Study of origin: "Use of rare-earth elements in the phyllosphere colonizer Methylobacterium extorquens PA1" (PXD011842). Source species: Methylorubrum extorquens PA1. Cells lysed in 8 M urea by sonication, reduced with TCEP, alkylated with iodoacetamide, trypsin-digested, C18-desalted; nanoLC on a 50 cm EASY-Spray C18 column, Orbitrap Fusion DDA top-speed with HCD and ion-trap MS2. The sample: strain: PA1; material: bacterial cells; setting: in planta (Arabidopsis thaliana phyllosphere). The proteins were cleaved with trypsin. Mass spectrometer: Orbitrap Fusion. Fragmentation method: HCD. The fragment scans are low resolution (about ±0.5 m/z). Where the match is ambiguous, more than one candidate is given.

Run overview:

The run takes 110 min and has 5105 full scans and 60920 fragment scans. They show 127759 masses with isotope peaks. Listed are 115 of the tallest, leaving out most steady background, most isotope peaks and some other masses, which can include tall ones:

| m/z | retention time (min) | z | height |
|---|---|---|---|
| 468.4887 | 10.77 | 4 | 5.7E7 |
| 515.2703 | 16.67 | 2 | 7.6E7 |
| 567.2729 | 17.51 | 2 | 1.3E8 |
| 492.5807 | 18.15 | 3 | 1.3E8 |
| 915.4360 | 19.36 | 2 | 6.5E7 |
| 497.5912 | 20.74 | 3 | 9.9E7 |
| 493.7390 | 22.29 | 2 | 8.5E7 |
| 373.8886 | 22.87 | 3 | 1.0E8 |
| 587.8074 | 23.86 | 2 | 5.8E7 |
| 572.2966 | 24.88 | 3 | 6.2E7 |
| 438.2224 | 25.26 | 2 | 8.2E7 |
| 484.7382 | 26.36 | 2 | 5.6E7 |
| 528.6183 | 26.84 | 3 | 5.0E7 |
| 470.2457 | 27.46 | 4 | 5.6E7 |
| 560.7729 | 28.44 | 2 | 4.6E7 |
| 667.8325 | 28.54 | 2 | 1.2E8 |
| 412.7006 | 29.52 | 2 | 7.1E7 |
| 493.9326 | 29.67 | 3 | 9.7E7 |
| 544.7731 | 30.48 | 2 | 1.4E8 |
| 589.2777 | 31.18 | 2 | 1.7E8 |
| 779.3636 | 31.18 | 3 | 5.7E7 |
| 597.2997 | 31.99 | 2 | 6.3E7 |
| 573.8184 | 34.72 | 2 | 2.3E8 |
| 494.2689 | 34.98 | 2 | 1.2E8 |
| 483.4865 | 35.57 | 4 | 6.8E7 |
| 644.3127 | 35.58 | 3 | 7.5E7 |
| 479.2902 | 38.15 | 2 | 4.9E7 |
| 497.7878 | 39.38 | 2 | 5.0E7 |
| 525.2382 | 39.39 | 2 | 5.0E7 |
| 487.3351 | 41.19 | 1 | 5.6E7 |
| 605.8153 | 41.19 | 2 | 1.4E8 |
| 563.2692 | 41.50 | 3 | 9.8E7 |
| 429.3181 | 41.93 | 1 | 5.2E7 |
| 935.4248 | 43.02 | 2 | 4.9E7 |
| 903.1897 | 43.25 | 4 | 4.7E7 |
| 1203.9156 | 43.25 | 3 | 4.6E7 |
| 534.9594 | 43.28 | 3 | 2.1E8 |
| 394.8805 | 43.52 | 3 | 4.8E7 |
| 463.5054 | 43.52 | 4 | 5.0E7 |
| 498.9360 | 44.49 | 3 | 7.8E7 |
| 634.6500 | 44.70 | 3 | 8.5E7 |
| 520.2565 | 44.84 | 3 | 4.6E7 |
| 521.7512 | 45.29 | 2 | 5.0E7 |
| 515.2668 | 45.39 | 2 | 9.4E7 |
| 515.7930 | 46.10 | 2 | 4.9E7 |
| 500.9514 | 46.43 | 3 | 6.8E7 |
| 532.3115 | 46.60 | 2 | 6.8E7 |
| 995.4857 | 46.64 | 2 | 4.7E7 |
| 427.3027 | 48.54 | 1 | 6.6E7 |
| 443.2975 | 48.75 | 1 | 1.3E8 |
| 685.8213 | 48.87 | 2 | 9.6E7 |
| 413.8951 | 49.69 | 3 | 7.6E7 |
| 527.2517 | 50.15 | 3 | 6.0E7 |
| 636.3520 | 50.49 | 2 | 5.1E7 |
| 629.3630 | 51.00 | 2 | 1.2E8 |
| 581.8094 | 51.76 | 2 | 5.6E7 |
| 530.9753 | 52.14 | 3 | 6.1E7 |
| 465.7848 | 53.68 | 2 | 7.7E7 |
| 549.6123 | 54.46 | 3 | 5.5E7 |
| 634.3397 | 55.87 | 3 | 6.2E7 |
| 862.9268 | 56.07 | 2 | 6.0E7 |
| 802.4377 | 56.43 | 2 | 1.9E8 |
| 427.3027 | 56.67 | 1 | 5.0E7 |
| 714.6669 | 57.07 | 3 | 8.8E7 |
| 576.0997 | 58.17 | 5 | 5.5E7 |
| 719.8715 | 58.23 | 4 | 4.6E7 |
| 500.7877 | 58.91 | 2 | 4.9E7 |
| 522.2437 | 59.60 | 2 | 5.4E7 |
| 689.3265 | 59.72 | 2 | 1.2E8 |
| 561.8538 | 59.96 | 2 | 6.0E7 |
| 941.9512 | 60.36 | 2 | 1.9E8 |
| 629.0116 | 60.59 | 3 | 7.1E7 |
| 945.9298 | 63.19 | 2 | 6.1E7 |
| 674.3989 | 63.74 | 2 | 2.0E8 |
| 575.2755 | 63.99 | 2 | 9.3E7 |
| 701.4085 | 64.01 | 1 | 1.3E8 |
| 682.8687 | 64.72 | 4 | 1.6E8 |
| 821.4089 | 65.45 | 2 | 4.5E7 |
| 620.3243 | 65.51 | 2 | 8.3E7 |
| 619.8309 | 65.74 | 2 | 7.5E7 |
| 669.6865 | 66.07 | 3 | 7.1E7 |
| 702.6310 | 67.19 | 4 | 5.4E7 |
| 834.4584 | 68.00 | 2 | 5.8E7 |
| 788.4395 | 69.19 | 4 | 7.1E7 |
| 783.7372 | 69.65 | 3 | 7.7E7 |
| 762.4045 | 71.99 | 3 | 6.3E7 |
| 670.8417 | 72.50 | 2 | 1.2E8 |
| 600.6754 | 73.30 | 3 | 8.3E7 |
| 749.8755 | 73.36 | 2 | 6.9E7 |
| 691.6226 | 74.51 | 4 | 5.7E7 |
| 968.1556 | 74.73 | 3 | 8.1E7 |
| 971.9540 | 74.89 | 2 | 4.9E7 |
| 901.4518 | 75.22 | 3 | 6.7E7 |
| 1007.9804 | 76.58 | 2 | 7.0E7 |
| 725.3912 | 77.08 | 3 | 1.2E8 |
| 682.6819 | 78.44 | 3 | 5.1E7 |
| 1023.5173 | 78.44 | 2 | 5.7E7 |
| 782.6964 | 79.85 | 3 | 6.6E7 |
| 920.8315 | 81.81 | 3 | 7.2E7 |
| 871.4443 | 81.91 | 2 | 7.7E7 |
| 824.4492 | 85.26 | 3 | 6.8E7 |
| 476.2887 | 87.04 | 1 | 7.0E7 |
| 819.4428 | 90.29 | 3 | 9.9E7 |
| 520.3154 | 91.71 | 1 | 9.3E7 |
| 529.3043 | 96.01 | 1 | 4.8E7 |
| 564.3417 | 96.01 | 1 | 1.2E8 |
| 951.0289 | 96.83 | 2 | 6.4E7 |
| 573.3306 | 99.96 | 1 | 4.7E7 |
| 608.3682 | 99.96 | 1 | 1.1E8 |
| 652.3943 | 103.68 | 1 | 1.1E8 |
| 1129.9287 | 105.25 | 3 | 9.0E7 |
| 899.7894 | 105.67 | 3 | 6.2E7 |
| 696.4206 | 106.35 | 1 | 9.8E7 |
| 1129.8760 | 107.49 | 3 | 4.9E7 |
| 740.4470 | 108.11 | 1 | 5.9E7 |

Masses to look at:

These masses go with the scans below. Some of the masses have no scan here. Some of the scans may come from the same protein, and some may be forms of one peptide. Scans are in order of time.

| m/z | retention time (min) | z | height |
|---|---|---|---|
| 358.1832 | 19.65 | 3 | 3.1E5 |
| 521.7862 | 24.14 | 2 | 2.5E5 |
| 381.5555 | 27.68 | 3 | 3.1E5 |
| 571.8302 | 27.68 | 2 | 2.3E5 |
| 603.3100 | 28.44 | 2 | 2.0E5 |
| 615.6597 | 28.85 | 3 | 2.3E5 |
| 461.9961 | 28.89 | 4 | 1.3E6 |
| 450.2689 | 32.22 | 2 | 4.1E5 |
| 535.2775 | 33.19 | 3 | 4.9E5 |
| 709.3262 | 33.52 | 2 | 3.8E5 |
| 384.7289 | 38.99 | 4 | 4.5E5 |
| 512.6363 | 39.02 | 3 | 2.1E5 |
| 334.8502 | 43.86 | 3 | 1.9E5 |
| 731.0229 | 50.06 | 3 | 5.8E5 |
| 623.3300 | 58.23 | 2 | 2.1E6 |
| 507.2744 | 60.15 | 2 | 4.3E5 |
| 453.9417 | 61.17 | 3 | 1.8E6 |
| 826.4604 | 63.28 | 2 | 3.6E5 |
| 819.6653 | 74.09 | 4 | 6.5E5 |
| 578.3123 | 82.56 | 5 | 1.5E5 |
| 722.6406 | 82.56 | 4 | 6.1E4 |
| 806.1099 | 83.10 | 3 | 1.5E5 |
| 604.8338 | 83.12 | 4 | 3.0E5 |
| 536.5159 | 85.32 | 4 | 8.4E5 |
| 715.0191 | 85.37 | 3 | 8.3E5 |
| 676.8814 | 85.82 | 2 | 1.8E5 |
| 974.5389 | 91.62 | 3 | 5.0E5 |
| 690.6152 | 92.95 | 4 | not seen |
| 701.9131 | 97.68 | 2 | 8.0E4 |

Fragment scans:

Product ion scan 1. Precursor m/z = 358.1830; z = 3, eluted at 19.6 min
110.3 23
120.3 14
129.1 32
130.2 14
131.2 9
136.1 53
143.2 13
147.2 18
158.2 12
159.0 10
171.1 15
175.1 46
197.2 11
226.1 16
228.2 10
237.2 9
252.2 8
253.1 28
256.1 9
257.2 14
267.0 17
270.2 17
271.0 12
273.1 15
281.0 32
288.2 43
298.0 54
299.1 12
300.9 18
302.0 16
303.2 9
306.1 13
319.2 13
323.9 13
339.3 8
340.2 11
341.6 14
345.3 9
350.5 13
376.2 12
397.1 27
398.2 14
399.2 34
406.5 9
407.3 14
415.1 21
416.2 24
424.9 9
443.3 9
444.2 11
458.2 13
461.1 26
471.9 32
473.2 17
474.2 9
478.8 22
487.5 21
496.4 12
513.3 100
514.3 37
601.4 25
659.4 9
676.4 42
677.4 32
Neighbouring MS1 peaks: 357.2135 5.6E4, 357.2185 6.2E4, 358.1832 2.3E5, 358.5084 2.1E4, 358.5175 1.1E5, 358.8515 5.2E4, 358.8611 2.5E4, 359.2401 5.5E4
Peaks accounted for: 175.1 (y1+), 288.2 (y2+), 416.2 (y3+), 513.3 (y4+), 257.2 (y4++), 676.4 (y5+), 407.3 (y6++), 487.5 (y7++), 397.1 (b3+), 281.0 (b4++), 270.2 (y2-H2O+), 136.1 (Imm-Y), 514.3 (y4+ isotope)
Best match: VC[Carbamidomethyl]HYPQIR
Confidence in the match: 0.99
Next best: none
Protein: DNA polymerase I (polA, B7KNU4, Methylorubrum extorquens)

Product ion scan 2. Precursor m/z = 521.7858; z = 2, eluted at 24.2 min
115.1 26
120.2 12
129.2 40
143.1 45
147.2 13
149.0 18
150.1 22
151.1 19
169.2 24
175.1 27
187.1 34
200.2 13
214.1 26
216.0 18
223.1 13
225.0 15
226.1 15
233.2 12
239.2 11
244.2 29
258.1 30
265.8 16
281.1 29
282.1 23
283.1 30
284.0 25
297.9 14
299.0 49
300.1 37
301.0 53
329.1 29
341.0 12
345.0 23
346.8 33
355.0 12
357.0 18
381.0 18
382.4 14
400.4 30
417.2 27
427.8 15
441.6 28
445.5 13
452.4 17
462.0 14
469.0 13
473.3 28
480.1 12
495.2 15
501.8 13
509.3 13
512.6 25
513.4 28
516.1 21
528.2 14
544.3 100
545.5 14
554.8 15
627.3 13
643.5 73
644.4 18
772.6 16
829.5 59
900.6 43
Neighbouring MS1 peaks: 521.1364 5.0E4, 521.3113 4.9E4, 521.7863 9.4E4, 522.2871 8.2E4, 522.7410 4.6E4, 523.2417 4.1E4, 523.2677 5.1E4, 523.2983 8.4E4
Peaks accounted for: 175.1 (y1+), 473.3 (y4+), 544.3 (y5+), 643.5 (y6+), 772.6 (y7+), 829.5 (y8+), 900.6 (y9+), 143.1 (b2+), 214.1 (b3+), 115.1 (a2+), 545.5 (y5+ isotope), 644.4 (y6+ isotope)
Best match: AAAGEVAQAVR
Confidence in the match: 0.99
Next best: none
Protein: Monooxygenase (KEC54_19220, A0AAX3WDF8, Methylorubrum extorquens)

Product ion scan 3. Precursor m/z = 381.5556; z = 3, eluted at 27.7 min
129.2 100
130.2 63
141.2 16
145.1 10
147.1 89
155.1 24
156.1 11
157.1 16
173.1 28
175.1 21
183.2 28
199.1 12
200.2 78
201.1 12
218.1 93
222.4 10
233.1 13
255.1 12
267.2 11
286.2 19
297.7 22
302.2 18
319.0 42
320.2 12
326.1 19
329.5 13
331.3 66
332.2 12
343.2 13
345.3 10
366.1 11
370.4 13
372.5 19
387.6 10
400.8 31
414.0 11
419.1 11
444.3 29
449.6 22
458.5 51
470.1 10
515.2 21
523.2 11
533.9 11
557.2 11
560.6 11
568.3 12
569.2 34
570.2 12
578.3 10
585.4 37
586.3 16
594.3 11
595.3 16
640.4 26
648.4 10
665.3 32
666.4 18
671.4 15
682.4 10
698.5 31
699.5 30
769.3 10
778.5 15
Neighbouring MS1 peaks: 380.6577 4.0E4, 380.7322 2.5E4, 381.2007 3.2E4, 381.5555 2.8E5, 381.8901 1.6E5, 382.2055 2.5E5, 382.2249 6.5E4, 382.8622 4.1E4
Peaks accounted for: 147.1 (y1+), 218.1 (y2+), 331.3 (y3+), 444.3 (y4+), 400.8 (y7++), 458.5 (y8++), 343.2 (b3+), 326.1 (b3-NH3+), 200.2 (a2+ or y2-H2O+)
Best match: NLDREAIIAK
Confidence in the match: 0.98
Next best: none
Protein: DNA polymerase I (polA, B7KNU4, Methylorubrum extorquens)

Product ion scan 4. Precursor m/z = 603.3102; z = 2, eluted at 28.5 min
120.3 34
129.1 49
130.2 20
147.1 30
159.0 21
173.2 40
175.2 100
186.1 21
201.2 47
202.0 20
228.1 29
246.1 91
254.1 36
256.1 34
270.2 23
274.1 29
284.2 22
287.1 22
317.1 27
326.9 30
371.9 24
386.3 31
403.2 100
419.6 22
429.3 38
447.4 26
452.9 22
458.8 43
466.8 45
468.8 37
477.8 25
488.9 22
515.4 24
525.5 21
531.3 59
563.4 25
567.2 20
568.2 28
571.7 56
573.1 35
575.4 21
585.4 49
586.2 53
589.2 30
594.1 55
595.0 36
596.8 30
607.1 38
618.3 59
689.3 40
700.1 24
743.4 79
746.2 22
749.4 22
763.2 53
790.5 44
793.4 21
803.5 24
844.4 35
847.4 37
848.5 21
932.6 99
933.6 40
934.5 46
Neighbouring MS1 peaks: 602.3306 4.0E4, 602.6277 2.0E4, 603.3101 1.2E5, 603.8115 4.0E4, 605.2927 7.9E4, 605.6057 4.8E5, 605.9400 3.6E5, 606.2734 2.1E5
Peaks accounted for: 175.2 (y1+), 246.1 (y2+), 317.1 (y3+), 531.3 (y5+), 618.3 (y6+), 689.3 (y7+), 790.5 (y8+), 847.4 (y9+), 934.5 (y10+), 159.0 (b2+), 228.1 (y2-H2O+), 515.4 (y11-H2O++), 594.1 (prec-H2O++), 848.5 (y9+ isotope)
Best match: ASLSGTASVDAAR
Confidence in the match: 0.99
Next best: none
Protein: DUF3108 domain-containing protein (KEC54_21840, A0AAX3WE78, Methylorubrum extorquens)

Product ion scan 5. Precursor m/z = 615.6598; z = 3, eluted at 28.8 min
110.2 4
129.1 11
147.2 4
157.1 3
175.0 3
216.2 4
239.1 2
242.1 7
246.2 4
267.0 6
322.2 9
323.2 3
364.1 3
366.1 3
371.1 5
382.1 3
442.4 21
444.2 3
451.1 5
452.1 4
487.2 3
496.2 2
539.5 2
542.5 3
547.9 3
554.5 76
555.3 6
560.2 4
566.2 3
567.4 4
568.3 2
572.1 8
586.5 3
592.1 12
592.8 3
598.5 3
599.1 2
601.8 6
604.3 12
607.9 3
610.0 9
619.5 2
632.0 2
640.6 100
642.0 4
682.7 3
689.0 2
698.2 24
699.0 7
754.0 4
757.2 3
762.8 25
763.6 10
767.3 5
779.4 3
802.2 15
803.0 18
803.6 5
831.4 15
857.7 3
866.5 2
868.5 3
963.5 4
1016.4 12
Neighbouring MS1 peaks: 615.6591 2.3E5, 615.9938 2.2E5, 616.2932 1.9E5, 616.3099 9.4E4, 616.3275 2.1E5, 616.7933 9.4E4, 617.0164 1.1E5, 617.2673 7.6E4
Peaks accounted for: 175.0 (y1+), 444.2 (y4+), 442.4 (y8++), 640.6 (y12++), 698.2 (y13++), 762.8 (y14++), 554.5 (y15+++), 322.2 (b3+), 451.1 (b4+), 566.2 (b5+), 592.1 (y16+++ or y11++), 610.0 (prec-H2O+++)
Best match: ALHEDPAVESPVRPATR
Confidence in the match: 0.99
Next best: none
Protein: Uncharacterized protein (Mchl_4870, B7KSG7, Methylorubrum extorquens)

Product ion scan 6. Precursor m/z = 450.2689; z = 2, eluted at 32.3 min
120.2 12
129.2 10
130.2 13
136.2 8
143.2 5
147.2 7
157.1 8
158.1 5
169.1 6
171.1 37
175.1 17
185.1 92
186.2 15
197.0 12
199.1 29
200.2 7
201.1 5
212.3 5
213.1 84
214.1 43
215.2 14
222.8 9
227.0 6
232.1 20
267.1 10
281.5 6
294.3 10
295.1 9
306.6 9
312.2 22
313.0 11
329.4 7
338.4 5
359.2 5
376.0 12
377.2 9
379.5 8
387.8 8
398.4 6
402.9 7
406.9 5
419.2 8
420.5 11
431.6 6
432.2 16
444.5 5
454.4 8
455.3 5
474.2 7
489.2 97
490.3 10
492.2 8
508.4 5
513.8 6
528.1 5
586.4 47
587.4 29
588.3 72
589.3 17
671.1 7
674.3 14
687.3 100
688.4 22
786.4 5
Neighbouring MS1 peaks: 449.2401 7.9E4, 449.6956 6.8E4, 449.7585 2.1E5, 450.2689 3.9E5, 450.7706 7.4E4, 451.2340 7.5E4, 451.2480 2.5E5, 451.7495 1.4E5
Peaks accounted for: 175.1 (y1+), 232.1 (y2+), 432.2 (y4+), 489.2 (y5+), 588.3 (y6+), 687.3 (y7+), 786.4 (y8+), 213.1 (b2+), 312.2 (b3+), 157.1 (y1-H2O+), 294.3 (b3-H2O+), 185.1 (a2+), 490.3 (y5+ isotope), 589.3 (y6+ isotope), 688.4 (y7+ isotope)
Best match: LVVVGAEGR
Confidence in the match: 0.99
Next best: none
Protein: 4-hydroxy-tetrahydrodipicolinate reductase (dapB, A0A1S1P516, Methylorubrum extorquens)

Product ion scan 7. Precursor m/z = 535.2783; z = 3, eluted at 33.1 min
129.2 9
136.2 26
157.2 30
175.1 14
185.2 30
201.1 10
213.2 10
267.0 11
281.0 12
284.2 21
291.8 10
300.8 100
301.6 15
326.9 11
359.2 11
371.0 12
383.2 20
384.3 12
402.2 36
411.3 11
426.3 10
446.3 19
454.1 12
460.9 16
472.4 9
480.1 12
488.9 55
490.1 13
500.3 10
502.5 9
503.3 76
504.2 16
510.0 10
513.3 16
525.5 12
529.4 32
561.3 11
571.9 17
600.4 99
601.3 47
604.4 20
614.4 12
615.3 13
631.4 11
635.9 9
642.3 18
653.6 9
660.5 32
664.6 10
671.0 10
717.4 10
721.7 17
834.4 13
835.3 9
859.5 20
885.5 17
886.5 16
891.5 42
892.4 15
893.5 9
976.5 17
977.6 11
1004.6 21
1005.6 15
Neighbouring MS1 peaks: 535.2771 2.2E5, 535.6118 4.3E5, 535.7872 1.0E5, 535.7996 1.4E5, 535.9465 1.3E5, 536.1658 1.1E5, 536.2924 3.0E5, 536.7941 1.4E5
Peaks accounted for: 175.1 (y1+), 402.2 (y4+), 503.3 (y5+), 600.4 (y6+), 300.8 (y6++), 885.5 (y9+), 834.4 (b7+), 891.5 (b8+), 446.3 (b8++), 1004.6 (b9+), 157.2 (y1-H2O+), 614.4 (b5-H2O+), 615.3 (b5-NH3+), 604.4 (a5+ or y12-H2O++), 529.4 (prec-H2O+++), 504.2 (y5+ isotope), 601.3 (y6+ isotope), 892.4 (b8+ isotope), 1005.6 (b9+ isotope)
Best match: YNTRPSDGLPTGAVR
Confidence in the match: 0.90
Next best: none
Protein: DNA polymerase I (polA, B7KNU4, Methylorubrum extorquens)

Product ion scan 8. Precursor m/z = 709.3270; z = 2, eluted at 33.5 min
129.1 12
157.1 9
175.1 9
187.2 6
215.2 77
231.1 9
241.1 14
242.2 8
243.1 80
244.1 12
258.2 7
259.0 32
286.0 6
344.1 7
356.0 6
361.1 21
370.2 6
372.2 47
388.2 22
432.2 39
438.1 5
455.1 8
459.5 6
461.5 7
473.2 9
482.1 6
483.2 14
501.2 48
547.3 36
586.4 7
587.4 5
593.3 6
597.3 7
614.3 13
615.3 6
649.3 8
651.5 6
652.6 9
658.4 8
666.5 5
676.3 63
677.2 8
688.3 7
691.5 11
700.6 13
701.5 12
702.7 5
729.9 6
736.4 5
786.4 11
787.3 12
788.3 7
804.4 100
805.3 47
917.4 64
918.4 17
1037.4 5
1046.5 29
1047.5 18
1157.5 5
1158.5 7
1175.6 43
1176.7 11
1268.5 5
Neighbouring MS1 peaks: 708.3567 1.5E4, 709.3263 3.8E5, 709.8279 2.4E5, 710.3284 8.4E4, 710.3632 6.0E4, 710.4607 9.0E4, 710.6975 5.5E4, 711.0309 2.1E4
Peaks accounted for: 175.1 (y1+), 361.1 (y3+), 432.2 (y4+), 547.3 (y5+), 676.3 (y6+), 804.4 (y7+), 917.4 (y8+), 1046.5 (y9+), 1175.6 (y10+), 243.1 (b2+), 372.2 (b3+), 501.2 (b4+), 614.3 (b5+), 157.1 (y1-H2O+), 786.4 (y7-H2O+), 787.3 (y7-NH3+), 1157.5 (y10-H2O+), 1158.5 (y10-NH3+), 483.2 (b4-H2O+), 597.3 (b5-NH3+), 215.2 (a2+), 473.2 (a4+), 586.4 (a5+), 700.6 (prec-H2O++), 615.3 (b5+ isotope), 677.2 (y6+ isotope), 788.3 (y7-NH3+ isotope), 805.3 (y7+ isotope), 918.4 (y8+ isotope), 1047.5 (y9+ isotope), 1176.7 (y10+ isotope)
Best match: LEEEIQEDAGER
Confidence in the match: 0.99
Next best: none
Protein: DNA polymerase I (polA, B7KNU4, Methylorubrum extorquens)

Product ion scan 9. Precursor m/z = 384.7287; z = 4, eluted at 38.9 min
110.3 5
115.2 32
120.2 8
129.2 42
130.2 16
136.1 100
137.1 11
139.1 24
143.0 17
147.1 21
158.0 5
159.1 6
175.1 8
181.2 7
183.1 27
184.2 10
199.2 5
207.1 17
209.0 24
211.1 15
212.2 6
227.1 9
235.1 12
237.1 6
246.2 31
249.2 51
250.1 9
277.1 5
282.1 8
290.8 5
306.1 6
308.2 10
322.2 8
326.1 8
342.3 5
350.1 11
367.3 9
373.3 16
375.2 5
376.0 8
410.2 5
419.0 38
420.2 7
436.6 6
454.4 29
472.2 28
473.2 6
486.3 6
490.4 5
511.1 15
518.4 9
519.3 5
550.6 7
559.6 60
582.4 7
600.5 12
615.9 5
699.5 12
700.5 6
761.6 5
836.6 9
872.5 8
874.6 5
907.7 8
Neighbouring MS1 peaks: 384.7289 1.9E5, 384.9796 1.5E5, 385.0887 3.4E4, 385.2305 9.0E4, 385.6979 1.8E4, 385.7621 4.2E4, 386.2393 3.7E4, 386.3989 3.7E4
Peaks accounted for: 147.1 (y1+), 246.2 (y2+), 375.2 (y3+), 472.2 (y4+), 600.5 (y5+), 699.5 (y6+), 836.6 (y7+), 419.0 (y7++), 454.4 (y8++), 511.1 (y9++), 559.6 (y10++), 373.3 (y10+++), 615.9 (y11++), 143.0 (b2+), 306.1 (b3+), 129.2 (y1-H2O+), 582.4 (y5-H2O+), 115.2 (a2+), 136.1 (Imm-Y), 473.2 (y4+ isotope)
Best match: AAYIPLAHVKPEVK
Confidence in the match: 0.99
Next best: none
Protein: DNA polymerase I (polA, B7KNU4, Methylorubrum extorquens)

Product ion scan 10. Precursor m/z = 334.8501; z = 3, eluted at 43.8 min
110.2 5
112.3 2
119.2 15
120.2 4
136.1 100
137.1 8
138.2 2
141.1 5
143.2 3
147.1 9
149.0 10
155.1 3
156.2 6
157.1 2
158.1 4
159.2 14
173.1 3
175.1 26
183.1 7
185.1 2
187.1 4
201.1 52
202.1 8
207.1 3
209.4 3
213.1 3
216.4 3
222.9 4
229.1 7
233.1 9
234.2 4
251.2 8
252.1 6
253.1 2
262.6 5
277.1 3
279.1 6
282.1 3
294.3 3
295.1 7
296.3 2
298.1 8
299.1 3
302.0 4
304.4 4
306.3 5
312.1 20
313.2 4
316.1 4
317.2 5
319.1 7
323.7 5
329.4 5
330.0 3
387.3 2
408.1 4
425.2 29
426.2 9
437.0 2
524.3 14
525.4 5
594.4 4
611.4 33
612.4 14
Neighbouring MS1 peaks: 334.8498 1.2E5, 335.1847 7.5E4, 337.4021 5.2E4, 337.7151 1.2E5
Peaks accounted for: 175.1 (y1+), 312.1 (y2+), 425.2 (y3+), 524.3 (y4+), 611.4 (y5+), 279.1 (b2+), 136.1 (Imm-Y), 426.2 (y3+ isotope), 525.4 (y4+ isotope), 612.4 (y5+ isotope)
Best match: YDLSVLHR
Confidence in the match: 0.90
Next best: none
Protein: DNA polymerase I (polA, B7KNU4, Methylorubrum extorquens)

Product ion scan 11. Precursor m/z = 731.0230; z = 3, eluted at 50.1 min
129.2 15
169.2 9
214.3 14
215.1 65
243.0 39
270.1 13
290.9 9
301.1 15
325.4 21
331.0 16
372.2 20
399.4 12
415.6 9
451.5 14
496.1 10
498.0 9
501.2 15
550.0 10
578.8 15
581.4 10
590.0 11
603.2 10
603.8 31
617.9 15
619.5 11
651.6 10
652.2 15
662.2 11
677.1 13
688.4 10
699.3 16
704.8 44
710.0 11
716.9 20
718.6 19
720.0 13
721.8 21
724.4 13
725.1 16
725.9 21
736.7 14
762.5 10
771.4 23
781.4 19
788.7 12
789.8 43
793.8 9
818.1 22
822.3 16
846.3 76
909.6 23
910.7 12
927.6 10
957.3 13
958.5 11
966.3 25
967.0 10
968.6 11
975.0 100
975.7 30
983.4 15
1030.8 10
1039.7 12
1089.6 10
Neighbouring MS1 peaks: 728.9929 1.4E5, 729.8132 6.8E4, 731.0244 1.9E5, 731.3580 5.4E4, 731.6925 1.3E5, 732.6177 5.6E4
Compared with scan 8, this peptide measures about 773.41 Da heavier. Shared peaks include scan 8's b2+, b3+ and b4+.
Peaks accounted for: 331.0 (y3+), 603.2 (y11++), 789.8 (y14++), 846.3 (y15++), 975.0 (y17++), 1039.7 (y18++), 243.0 (b2+), 372.2 (b3+), 501.2 (b4+), 724.4 (b6-H2O+), 215.1 (a2+)
Best match: LEEEIQEDAGERFQVSSPK
Confidence in the match: 0.90
Next best: none
Protein: DNA polymerase I (polA, B7KNU4, Methylorubrum extorquens)

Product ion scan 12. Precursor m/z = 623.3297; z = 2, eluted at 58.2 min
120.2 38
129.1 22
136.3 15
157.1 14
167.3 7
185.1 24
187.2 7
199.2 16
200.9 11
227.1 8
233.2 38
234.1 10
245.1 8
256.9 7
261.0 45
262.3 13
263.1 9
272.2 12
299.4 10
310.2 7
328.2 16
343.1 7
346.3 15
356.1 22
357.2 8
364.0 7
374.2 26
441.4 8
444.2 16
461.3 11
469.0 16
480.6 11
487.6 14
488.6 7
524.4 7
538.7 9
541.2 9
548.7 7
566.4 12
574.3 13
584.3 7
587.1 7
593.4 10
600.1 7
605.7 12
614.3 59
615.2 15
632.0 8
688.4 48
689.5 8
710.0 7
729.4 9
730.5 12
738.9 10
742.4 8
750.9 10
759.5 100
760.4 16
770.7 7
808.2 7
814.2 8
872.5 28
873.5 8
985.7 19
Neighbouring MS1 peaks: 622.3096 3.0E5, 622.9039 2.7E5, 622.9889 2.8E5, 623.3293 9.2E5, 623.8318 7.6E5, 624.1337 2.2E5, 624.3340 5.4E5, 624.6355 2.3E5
Peaks accounted for: 461.3 (y4+), 574.3 (y5+), 688.4 (y6+), 759.5 (y7+), 872.5 (y8+), 985.7 (y9+), 261.0 (b2+), 374.2 (b3+), 129.1 (y1-H2O+), 328.2 (y3-H2O+), 742.4 (y7-NH3+), 233.2 (a2+), 346.3 (y3+ or a3+), 614.3 (prec-H2O++), 689.5 (y6+ isotope), 760.4 (y7+ isotope), 873.5 (y8+ isotope)
Best match: EMLLANIDQAK
Confidence in the match: 0.99
Next best: none
Protein: DNA polymerase I (polA, B7KNU4, Methylorubrum extorquens)

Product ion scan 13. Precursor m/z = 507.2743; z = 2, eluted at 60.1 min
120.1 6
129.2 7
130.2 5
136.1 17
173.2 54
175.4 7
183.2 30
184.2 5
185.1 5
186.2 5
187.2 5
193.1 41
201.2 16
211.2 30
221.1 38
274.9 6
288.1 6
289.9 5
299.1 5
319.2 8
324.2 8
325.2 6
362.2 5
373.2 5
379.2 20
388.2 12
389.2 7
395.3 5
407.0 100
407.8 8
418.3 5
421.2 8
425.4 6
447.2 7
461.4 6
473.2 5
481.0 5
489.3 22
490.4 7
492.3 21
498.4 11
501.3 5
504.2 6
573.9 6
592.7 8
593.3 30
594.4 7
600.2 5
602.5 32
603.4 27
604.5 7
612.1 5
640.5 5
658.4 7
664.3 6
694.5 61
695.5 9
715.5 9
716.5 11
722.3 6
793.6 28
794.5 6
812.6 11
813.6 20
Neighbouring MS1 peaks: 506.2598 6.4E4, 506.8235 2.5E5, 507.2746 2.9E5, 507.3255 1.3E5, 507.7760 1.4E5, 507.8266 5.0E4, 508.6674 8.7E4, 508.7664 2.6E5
Peaks accounted for: 379.2 (y3+), 492.3 (y4+), 593.3 (y5+), 694.5 (y6+), 793.6 (y7+), 221.1 (b2+), 421.2 (b4+), 362.2 (y3-NH3+), 388.2 (y7-H2O++), 504.2 (b5-H2O+), 193.1 (a2+), 498.4 (prec-H2O++), 120.1 (Imm-F), 136.1 (Imm-Y), 594.4 (y5+ isotope), 695.5 (y6+ isotope), 794.5 (y7+ isotope)
Best match: GYVTTLFGR
Confidence in the match: 0.99
Next best: none
Protein: DNA polymerase I (polA, B7KNU4, Methylorubrum extorquens)

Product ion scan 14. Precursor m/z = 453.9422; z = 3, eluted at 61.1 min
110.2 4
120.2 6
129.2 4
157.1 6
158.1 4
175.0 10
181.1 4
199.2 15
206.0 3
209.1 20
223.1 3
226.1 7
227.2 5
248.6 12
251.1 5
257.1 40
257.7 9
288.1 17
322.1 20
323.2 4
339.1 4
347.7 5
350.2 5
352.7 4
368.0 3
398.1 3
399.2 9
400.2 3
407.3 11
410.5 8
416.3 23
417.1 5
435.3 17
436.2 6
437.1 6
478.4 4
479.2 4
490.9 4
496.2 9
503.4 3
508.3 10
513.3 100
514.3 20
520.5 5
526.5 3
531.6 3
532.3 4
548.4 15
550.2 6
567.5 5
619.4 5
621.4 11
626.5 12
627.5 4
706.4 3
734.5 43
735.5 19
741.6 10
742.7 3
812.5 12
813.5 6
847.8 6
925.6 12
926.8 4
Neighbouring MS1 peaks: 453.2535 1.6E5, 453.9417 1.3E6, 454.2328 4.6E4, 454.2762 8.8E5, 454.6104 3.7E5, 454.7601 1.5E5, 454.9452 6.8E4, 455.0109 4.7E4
Peaks accounted for: 175.0 (y1+), 288.1 (y2+), 416.3 (y3+), 513.3 (y4+), 257.1 (y4++), 626.5 (y5+), 741.6 (y6+), 812.5 (y7+), 925.6 (y8+), 567.5 (y10++), 435.3 (b4+), 548.4 (b5+), 619.4 (b6+), 734.5 (b7+), 157.1 (y1-H2O+), 399.2 (y3-NH3+), 496.2 (y4-NH3+), 199.2 (a2+), 110.2 (Imm-H), 400.2 (y3-NH3+ isotope), 417.1 (y3+ isotope), 436.2 (b4+ isotope), 514.3 (y4+ isotope), 627.5 (y5+ isotope), 735.5 (b7+ isotope), 742.7 (y6+ isotope), 813.5 (y7+ isotope), 926.8 (y8+ isotope)
Best match: LLAHIADIPQLR
Confidence in the match: 0.99
Next best: none
Protein: DNA polymerase I (polA, B7KNU4, Methylorubrum extorquens)

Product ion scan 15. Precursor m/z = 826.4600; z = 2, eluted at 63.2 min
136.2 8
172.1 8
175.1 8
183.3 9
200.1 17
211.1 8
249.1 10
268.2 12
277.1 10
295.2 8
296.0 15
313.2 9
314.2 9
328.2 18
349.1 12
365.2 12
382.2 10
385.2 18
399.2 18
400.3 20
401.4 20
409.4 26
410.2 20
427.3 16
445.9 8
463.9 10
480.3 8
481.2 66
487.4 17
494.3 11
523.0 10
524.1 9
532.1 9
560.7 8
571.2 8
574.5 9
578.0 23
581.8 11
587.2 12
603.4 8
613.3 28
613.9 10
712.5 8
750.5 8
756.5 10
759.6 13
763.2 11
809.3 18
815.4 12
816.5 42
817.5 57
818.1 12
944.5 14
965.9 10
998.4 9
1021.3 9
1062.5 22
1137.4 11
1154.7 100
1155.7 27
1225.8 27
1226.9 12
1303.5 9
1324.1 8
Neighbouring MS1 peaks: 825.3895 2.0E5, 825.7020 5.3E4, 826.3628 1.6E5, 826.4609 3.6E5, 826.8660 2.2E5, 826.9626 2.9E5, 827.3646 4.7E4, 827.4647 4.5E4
Peaks accounted for: 175.1 (y1+), 759.6 (y7+), 816.5 (y8+), 944.5 (y9+), 1154.7 (y11+), 578.0 (y11++), 1225.8 (y12+), 200.1 (b2+), 313.2 (b3+), 427.3 (b4+), 295.2 (b3-H2O+), 480.3 (b5-H2O+), 481.2 (b5-NH3+), 172.1 (a2+), 399.2 (a4+), 817.5 (prec-H2O++), 1155.7 (y11+ isotope), 1226.9 (y12+ isotope)
Best match: QAINAPIQGTAADIIR
Confidence in the match: 0.99
Next best: none
Protein: DNA polymerase I (polA, B7KNU4, Methylorubrum extorquens)

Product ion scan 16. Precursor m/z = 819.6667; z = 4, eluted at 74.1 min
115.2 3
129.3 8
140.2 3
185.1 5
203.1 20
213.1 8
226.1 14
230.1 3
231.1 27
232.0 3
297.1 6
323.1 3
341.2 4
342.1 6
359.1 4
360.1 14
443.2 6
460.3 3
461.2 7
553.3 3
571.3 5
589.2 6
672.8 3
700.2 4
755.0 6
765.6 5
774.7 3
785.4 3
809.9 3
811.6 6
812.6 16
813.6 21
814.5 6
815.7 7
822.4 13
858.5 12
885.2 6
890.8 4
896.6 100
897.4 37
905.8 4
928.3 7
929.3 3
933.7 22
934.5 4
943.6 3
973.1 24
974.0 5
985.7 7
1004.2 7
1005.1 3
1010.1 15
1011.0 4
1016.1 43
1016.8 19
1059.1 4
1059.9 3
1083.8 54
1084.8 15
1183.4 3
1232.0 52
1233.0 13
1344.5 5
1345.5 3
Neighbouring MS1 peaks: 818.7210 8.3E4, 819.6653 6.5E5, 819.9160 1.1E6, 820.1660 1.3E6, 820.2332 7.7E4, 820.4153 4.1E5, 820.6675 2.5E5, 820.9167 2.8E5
Peaks accounted for: 813.6 (y7+), 755.0 (y13++), 812.6 (y14++), 905.8 (y16++), 1083.8 (y19++), 1183.4 (y21++), 1344.5 (y24++), 973.1 (y26+++), 1016.1 (y27+++), 231.1 (b2+), 360.1 (b3+), 461.2 (b4+), 589.2 (b5+), 213.1 (b2-H2O+), 342.1 (b3-H2O+), 443.2 (b4-H2O+), 203.1 (a2+), 858.5 (y23-H2O+++ or y23-NH3+++), 896.6 (y24+++ or y16-H2O++), 1232.0 (y22++ or b22++)
Best match: TEETQPQPAKPVC[Carbamidomethyl]ADDRVILVDGSSFIFR
Confidence in the match: 0.99
Next best: none
Protein: DNA polymerase I (polA, B7KNU4, Methylorubrum extorquens)

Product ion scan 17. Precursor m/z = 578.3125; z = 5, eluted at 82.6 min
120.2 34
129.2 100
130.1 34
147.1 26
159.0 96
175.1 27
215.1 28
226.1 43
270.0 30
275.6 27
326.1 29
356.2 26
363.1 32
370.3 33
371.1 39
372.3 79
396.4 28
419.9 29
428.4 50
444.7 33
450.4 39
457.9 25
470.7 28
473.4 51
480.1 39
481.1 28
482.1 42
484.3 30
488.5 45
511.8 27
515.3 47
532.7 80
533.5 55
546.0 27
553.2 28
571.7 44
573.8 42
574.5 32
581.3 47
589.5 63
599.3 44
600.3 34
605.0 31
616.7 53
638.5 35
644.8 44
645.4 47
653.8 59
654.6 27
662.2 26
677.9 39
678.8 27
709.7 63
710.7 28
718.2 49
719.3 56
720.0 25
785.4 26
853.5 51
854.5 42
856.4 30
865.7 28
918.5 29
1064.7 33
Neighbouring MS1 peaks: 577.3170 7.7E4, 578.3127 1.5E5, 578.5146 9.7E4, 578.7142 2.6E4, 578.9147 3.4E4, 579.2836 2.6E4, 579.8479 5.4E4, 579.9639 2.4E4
Peaks accounted for: 147.1 (y1+), 372.3 (y3+), 865.7 (y8+), 1064.7 (y10+), 599.3 (b6+), 785.4 (b7+), 856.4 (b8+), 159.0 (Imm-W)
Best match: KTPSGQWATPATLLEELAQAGHDLPKK
Confidence in the match: 0.99
Next best: none
Protein: DNA polymerase I (polA, B7KNU4, Methylorubrum extorquens)

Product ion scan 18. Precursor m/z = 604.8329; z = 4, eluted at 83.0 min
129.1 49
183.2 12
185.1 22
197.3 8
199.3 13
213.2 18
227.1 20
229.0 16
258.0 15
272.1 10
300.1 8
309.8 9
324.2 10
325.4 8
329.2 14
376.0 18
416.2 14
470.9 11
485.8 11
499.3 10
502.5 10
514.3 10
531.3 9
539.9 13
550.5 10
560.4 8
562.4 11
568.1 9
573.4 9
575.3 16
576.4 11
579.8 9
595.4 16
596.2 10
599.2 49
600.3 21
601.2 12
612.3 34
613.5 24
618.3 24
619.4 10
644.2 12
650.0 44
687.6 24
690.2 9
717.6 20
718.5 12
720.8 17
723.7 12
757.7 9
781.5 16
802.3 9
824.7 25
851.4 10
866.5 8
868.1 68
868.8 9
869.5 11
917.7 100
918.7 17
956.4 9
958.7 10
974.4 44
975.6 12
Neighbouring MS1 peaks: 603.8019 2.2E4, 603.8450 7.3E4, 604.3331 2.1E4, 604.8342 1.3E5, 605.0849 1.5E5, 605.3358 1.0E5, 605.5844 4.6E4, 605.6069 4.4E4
Peaks accounted for: 416.2 (y3+), 531.3 (y4+), 618.3 (y5+), 717.6 (y6+), 958.7 (y8+), 723.7 (y12++), 824.7 (y14++), 868.1 (y15++), 917.7 (y16++), 612.3 (y16+++), 974.4 (y17++), 650.0 (y17+++), 129.1 (b2+), 258.0 (b3+), 550.5 (b11++), 514.3 (y4-NH3+), 599.2 (b12-H2O++ or b12-NH3++), 619.4 (y5+ isotope), 718.5 (y6+ isotope)
Best match: GAEVIIVSSDKDLMQLVSDKIR
Confidence in the match: 0.99
Next best: none
Protein: DNA polymerase I (polA, B7KNU4, Methylorubrum extorquens)

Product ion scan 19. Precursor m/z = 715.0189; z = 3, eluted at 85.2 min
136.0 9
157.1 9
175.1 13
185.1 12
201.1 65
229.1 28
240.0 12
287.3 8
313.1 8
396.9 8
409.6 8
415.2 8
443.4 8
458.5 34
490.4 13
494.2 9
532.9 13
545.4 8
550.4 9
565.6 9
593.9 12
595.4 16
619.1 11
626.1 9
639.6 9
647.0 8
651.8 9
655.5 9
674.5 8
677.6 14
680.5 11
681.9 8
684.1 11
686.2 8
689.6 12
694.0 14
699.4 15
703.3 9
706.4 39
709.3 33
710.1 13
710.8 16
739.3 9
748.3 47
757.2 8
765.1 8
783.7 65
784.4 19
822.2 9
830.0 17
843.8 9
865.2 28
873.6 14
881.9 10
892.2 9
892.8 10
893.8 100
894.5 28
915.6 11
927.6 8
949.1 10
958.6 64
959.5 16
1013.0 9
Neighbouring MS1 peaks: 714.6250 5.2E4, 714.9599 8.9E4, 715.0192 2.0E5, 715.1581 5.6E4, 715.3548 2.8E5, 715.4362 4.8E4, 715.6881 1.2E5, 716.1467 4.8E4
Peaks accounted for: 175.1 (y1+), 595.4 (y5+), 619.1 (y11++), 748.3 (y13++), 783.7 (y14++), 865.2 (y15++), 893.8 (y16++), 229.1 (b2+), 415.2 (b4+), 674.5 (y12-H2O++), 651.8 (b12-H2O++), 201.1 (a2+), 709.3 (prec-H2O+++), 136.0 (Imm-Y)
Best match: DLEGYAEEAGERLDALVHR
Confidence in the match: 0.99
Next best: none
Protein: Uncharacterized protein (Mchl_4870, B7KSG7, Methylorubrum extorquens)

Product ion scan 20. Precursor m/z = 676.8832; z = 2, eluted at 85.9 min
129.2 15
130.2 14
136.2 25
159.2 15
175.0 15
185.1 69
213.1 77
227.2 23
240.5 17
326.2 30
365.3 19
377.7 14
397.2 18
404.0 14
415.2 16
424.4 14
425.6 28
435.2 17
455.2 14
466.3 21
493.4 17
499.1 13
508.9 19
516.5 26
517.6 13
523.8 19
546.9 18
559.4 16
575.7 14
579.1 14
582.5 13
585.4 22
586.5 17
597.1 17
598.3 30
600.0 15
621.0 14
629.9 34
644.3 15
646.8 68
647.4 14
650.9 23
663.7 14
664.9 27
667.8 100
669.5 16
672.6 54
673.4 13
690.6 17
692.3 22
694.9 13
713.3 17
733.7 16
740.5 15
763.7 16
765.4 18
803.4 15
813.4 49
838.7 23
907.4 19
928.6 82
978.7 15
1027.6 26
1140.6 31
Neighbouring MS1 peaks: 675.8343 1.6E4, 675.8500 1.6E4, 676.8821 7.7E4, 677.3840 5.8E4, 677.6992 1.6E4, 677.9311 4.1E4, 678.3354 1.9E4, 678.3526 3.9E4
Peaks accounted for: 175.0 (y1+), 435.2 (y3+), 582.5 (y4+), 669.5 (y5+), 813.4 (y7+), 928.6 (y8+), 1027.6 (y9+), 1140.6 (y10+), 213.1 (b2+), 326.2 (b3+), 425.6 (b4+), 185.1 (a2+), 667.8 (prec-H2O++)
Best match: VILVDGSSFIFR
Confidence in the match: 0.99
Next best: none
Protein: DNA polymerase I (polA, B7KNU4, Methylorubrum extorquens)

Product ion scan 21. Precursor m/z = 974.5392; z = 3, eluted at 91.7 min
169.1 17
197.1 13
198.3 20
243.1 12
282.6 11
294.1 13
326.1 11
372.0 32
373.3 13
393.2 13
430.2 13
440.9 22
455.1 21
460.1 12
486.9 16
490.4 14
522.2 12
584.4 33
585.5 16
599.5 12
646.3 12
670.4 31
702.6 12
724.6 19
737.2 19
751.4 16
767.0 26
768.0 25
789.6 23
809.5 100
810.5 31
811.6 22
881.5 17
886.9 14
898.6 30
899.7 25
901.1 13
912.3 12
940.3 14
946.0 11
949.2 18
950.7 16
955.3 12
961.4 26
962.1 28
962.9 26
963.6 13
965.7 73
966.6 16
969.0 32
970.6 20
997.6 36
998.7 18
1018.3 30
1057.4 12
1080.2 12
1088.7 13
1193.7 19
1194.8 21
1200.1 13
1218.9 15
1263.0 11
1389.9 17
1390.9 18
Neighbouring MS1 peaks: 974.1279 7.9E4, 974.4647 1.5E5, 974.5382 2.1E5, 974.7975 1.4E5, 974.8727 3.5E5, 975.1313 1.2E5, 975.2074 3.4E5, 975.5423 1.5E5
Peaks accounted for: 372.0 (y3+), 584.4 (y5+), 809.5 (y7+), 455.1 (y8++), 965.7 (y9+), 767.0 (y14++), 898.6 (b8+), 997.6 (b9+), 1193.7 (b11+), 1389.9 (b13+), 1057.4 (b20++), 881.5 (b8-NH3+), 969.0 (prec-H2O+++), 585.5 (y5+ isotope), 810.5 (y7+ isotope), 966.6 (y9+ isotope), 998.7 (b9+ isotope), 1390.9 (b13+ isotope)
Best match: RLVALEESVPVPVPLDELGVPQPDPQK
Confidence in the match: 0.90
Next best: none
Protein: DNA polymerase I (polA, B7KNU4, Methylorubrum extorquens)

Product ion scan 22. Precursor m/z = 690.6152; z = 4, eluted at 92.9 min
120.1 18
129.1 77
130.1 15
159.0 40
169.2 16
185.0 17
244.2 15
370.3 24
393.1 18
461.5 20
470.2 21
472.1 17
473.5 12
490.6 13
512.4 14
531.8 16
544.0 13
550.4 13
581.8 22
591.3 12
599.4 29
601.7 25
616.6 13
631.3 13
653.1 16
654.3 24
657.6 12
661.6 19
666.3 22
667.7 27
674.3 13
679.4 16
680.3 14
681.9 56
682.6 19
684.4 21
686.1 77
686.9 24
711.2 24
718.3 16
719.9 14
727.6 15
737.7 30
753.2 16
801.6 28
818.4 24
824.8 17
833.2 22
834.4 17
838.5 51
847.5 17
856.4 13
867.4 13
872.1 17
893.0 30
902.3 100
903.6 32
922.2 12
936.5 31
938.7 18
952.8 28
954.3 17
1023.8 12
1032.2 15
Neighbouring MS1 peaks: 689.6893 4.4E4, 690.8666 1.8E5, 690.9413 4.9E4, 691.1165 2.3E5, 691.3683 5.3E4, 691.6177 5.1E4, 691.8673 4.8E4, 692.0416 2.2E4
Relative to scan 17, the neutral mass is about 128.09 Da lighter. Shared peaks include that scan's b6+. Moved by the same mass: that scan's y3+ to 244.2 (y2+ here), y10+ to 936.5 (y9+ here).
Peaks accounted for: 244.2 (y2+), 666.3 (y6+), 936.5 (y9+), 711.2 (y13++), 818.4 (y15++), 902.3 (y17++), 952.8 (y18++), 599.4 (b6+), 129.1 (y1-H2O+), 893.0 (y17-H2O++), 903.6 (b17-H2O++), 838.5 (b8-H2O+ or y24-H2O+++), 856.4 (b8+ or b16++), 686.1 (prec-H2O++++), 159.0 (Imm-W)
Best match: KTPSGQWATPATLLEELAQAGHDLPK
Confidence in the match: 0.99
Next best: none
Protein: DNA polymerase I (polA, B7KNU4, Methylorubrum extorquens)

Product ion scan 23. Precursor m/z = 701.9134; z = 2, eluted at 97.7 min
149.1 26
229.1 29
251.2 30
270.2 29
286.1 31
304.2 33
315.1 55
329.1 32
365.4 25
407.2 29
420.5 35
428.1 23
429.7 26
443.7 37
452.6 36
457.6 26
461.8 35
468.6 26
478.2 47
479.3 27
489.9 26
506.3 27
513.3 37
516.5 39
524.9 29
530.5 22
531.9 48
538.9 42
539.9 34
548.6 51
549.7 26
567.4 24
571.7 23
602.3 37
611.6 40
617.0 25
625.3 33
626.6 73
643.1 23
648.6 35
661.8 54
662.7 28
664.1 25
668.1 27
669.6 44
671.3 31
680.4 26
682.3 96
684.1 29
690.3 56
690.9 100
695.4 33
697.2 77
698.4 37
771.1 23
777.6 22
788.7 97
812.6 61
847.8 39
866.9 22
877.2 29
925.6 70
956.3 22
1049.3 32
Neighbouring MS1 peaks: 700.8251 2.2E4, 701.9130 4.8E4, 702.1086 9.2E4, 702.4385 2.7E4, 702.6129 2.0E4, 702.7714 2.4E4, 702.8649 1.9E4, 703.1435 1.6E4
Peaks accounted for: 513.3 (y4+), 626.6 (y5+), 812.6 (y7+), 925.6 (y8+), 531.9 (y9++), 567.4 (y10++), 270.2 (b2+), 478.2 (b4+), 777.6 (b7+)
Best match: [Carbamyl]-LLAHIADIPQLR
Confidence in the match: 0.30
Next best: none
Protein: DNA polymerase I (polA, B7KNU4, Methylorubrum extorquens), if the peptide is right

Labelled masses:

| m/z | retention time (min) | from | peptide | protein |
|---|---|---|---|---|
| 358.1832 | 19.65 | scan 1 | VC[Carbamidomethyl]HYPQIR | polA |
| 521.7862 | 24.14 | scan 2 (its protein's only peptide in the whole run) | AAAGEVAQAVR | Monooxygenase (A0AAX3WDF8) (rests on one peptide) |
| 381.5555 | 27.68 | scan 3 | NLDREAIIAK | polA |
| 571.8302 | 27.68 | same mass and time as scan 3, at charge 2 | NLDREAIIAK | polA |
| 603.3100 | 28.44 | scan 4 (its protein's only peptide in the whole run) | ASLSGTASVDAAR | DUF3108 domain-containing protein (A0AAX3WE78) (rests on one peptide) |
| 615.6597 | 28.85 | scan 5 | ALHEDPAVESPVRPATR | Uncharacterized protein (B7KSG7) |
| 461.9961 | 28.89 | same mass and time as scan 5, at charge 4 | ALHEDPAVESPVRPATR | Uncharacterized protein (B7KSG7) |
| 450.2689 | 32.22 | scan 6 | LVVVGAEGR | dapB |
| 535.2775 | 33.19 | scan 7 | YNTRPSDGLPTGAVR | polA |
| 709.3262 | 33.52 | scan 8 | LEEEIQEDAGER | polA |
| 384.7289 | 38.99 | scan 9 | AAYIPLAHVKPEVK | polA |
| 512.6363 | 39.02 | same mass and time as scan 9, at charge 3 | AAYIPLAHVKPEVK | polA |
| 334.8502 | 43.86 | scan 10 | YDLSVLHR | polA |
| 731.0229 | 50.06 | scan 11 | LEEEIQEDAGERFQVSSPK | polA |
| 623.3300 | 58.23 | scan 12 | EMLLANIDQAK | polA |
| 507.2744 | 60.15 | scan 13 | GYVTTLFGR | polA |
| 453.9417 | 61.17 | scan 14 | LLAHIADIPQLR | polA |
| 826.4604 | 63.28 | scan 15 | QAINAPIQGTAADIIR | polA |
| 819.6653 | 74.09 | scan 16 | TEETQPQPAKPVC[Carbamidomethyl]ADDRVILVDGSSFIFR | polA |
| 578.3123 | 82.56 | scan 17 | KTPSGQWATPATLLEELAQAGHDLPKK | polA |
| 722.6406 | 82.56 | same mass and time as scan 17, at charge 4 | KTPSGQWATPATLLEELAQAGHDLPKK | polA |
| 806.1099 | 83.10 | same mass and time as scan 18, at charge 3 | GAEVIIVSSDKDLMQLVSDKIR | polA |
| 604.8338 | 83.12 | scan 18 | GAEVIIVSSDKDLMQLVSDKIR | polA |
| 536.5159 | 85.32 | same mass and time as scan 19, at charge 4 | DLEGYAEEAGERLDALVHR | Uncharacterized protein (B7KSG7) |
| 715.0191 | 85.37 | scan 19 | DLEGYAEEAGERLDALVHR | Uncharacterized protein (B7KSG7) |
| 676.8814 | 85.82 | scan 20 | VILVDGSSFIFR | polA |
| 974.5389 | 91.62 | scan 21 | RLVALEESVPVPVPLDELGVPQPDPQK | polA |
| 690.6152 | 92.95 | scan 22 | KTPSGQWATPATLLEELAQAGHDLPK | polA |
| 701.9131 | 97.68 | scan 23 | [Carbamyl]-LLAHIADIPQLR (only a guess) | polA, if the peptide is right |

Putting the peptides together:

- Scans 1, 3, 7, 8, 9, 10, 11, 12, 13, 14, 15, 16, 17, 18, 20, 21 and 22: 17 peptides of DNA polymerase I (polA, B7KNU4, Methylorubrum extorquens). These scans cover residues 2-30, 42-56, 149-170, 189-198, 259-269, 273-299, 477-490, 539-546, 680-698, 715-741, 828-839, 928-944 and 957-972 of its 1047 residues. Scan 23 may belong here too.
- Scans 5 and 19: 2 peptides of Uncharacterized protein (Mchl_4870, B7KSG7, Methylorubrum extorquens). These scans cover residues 48-83 of its 96 residues.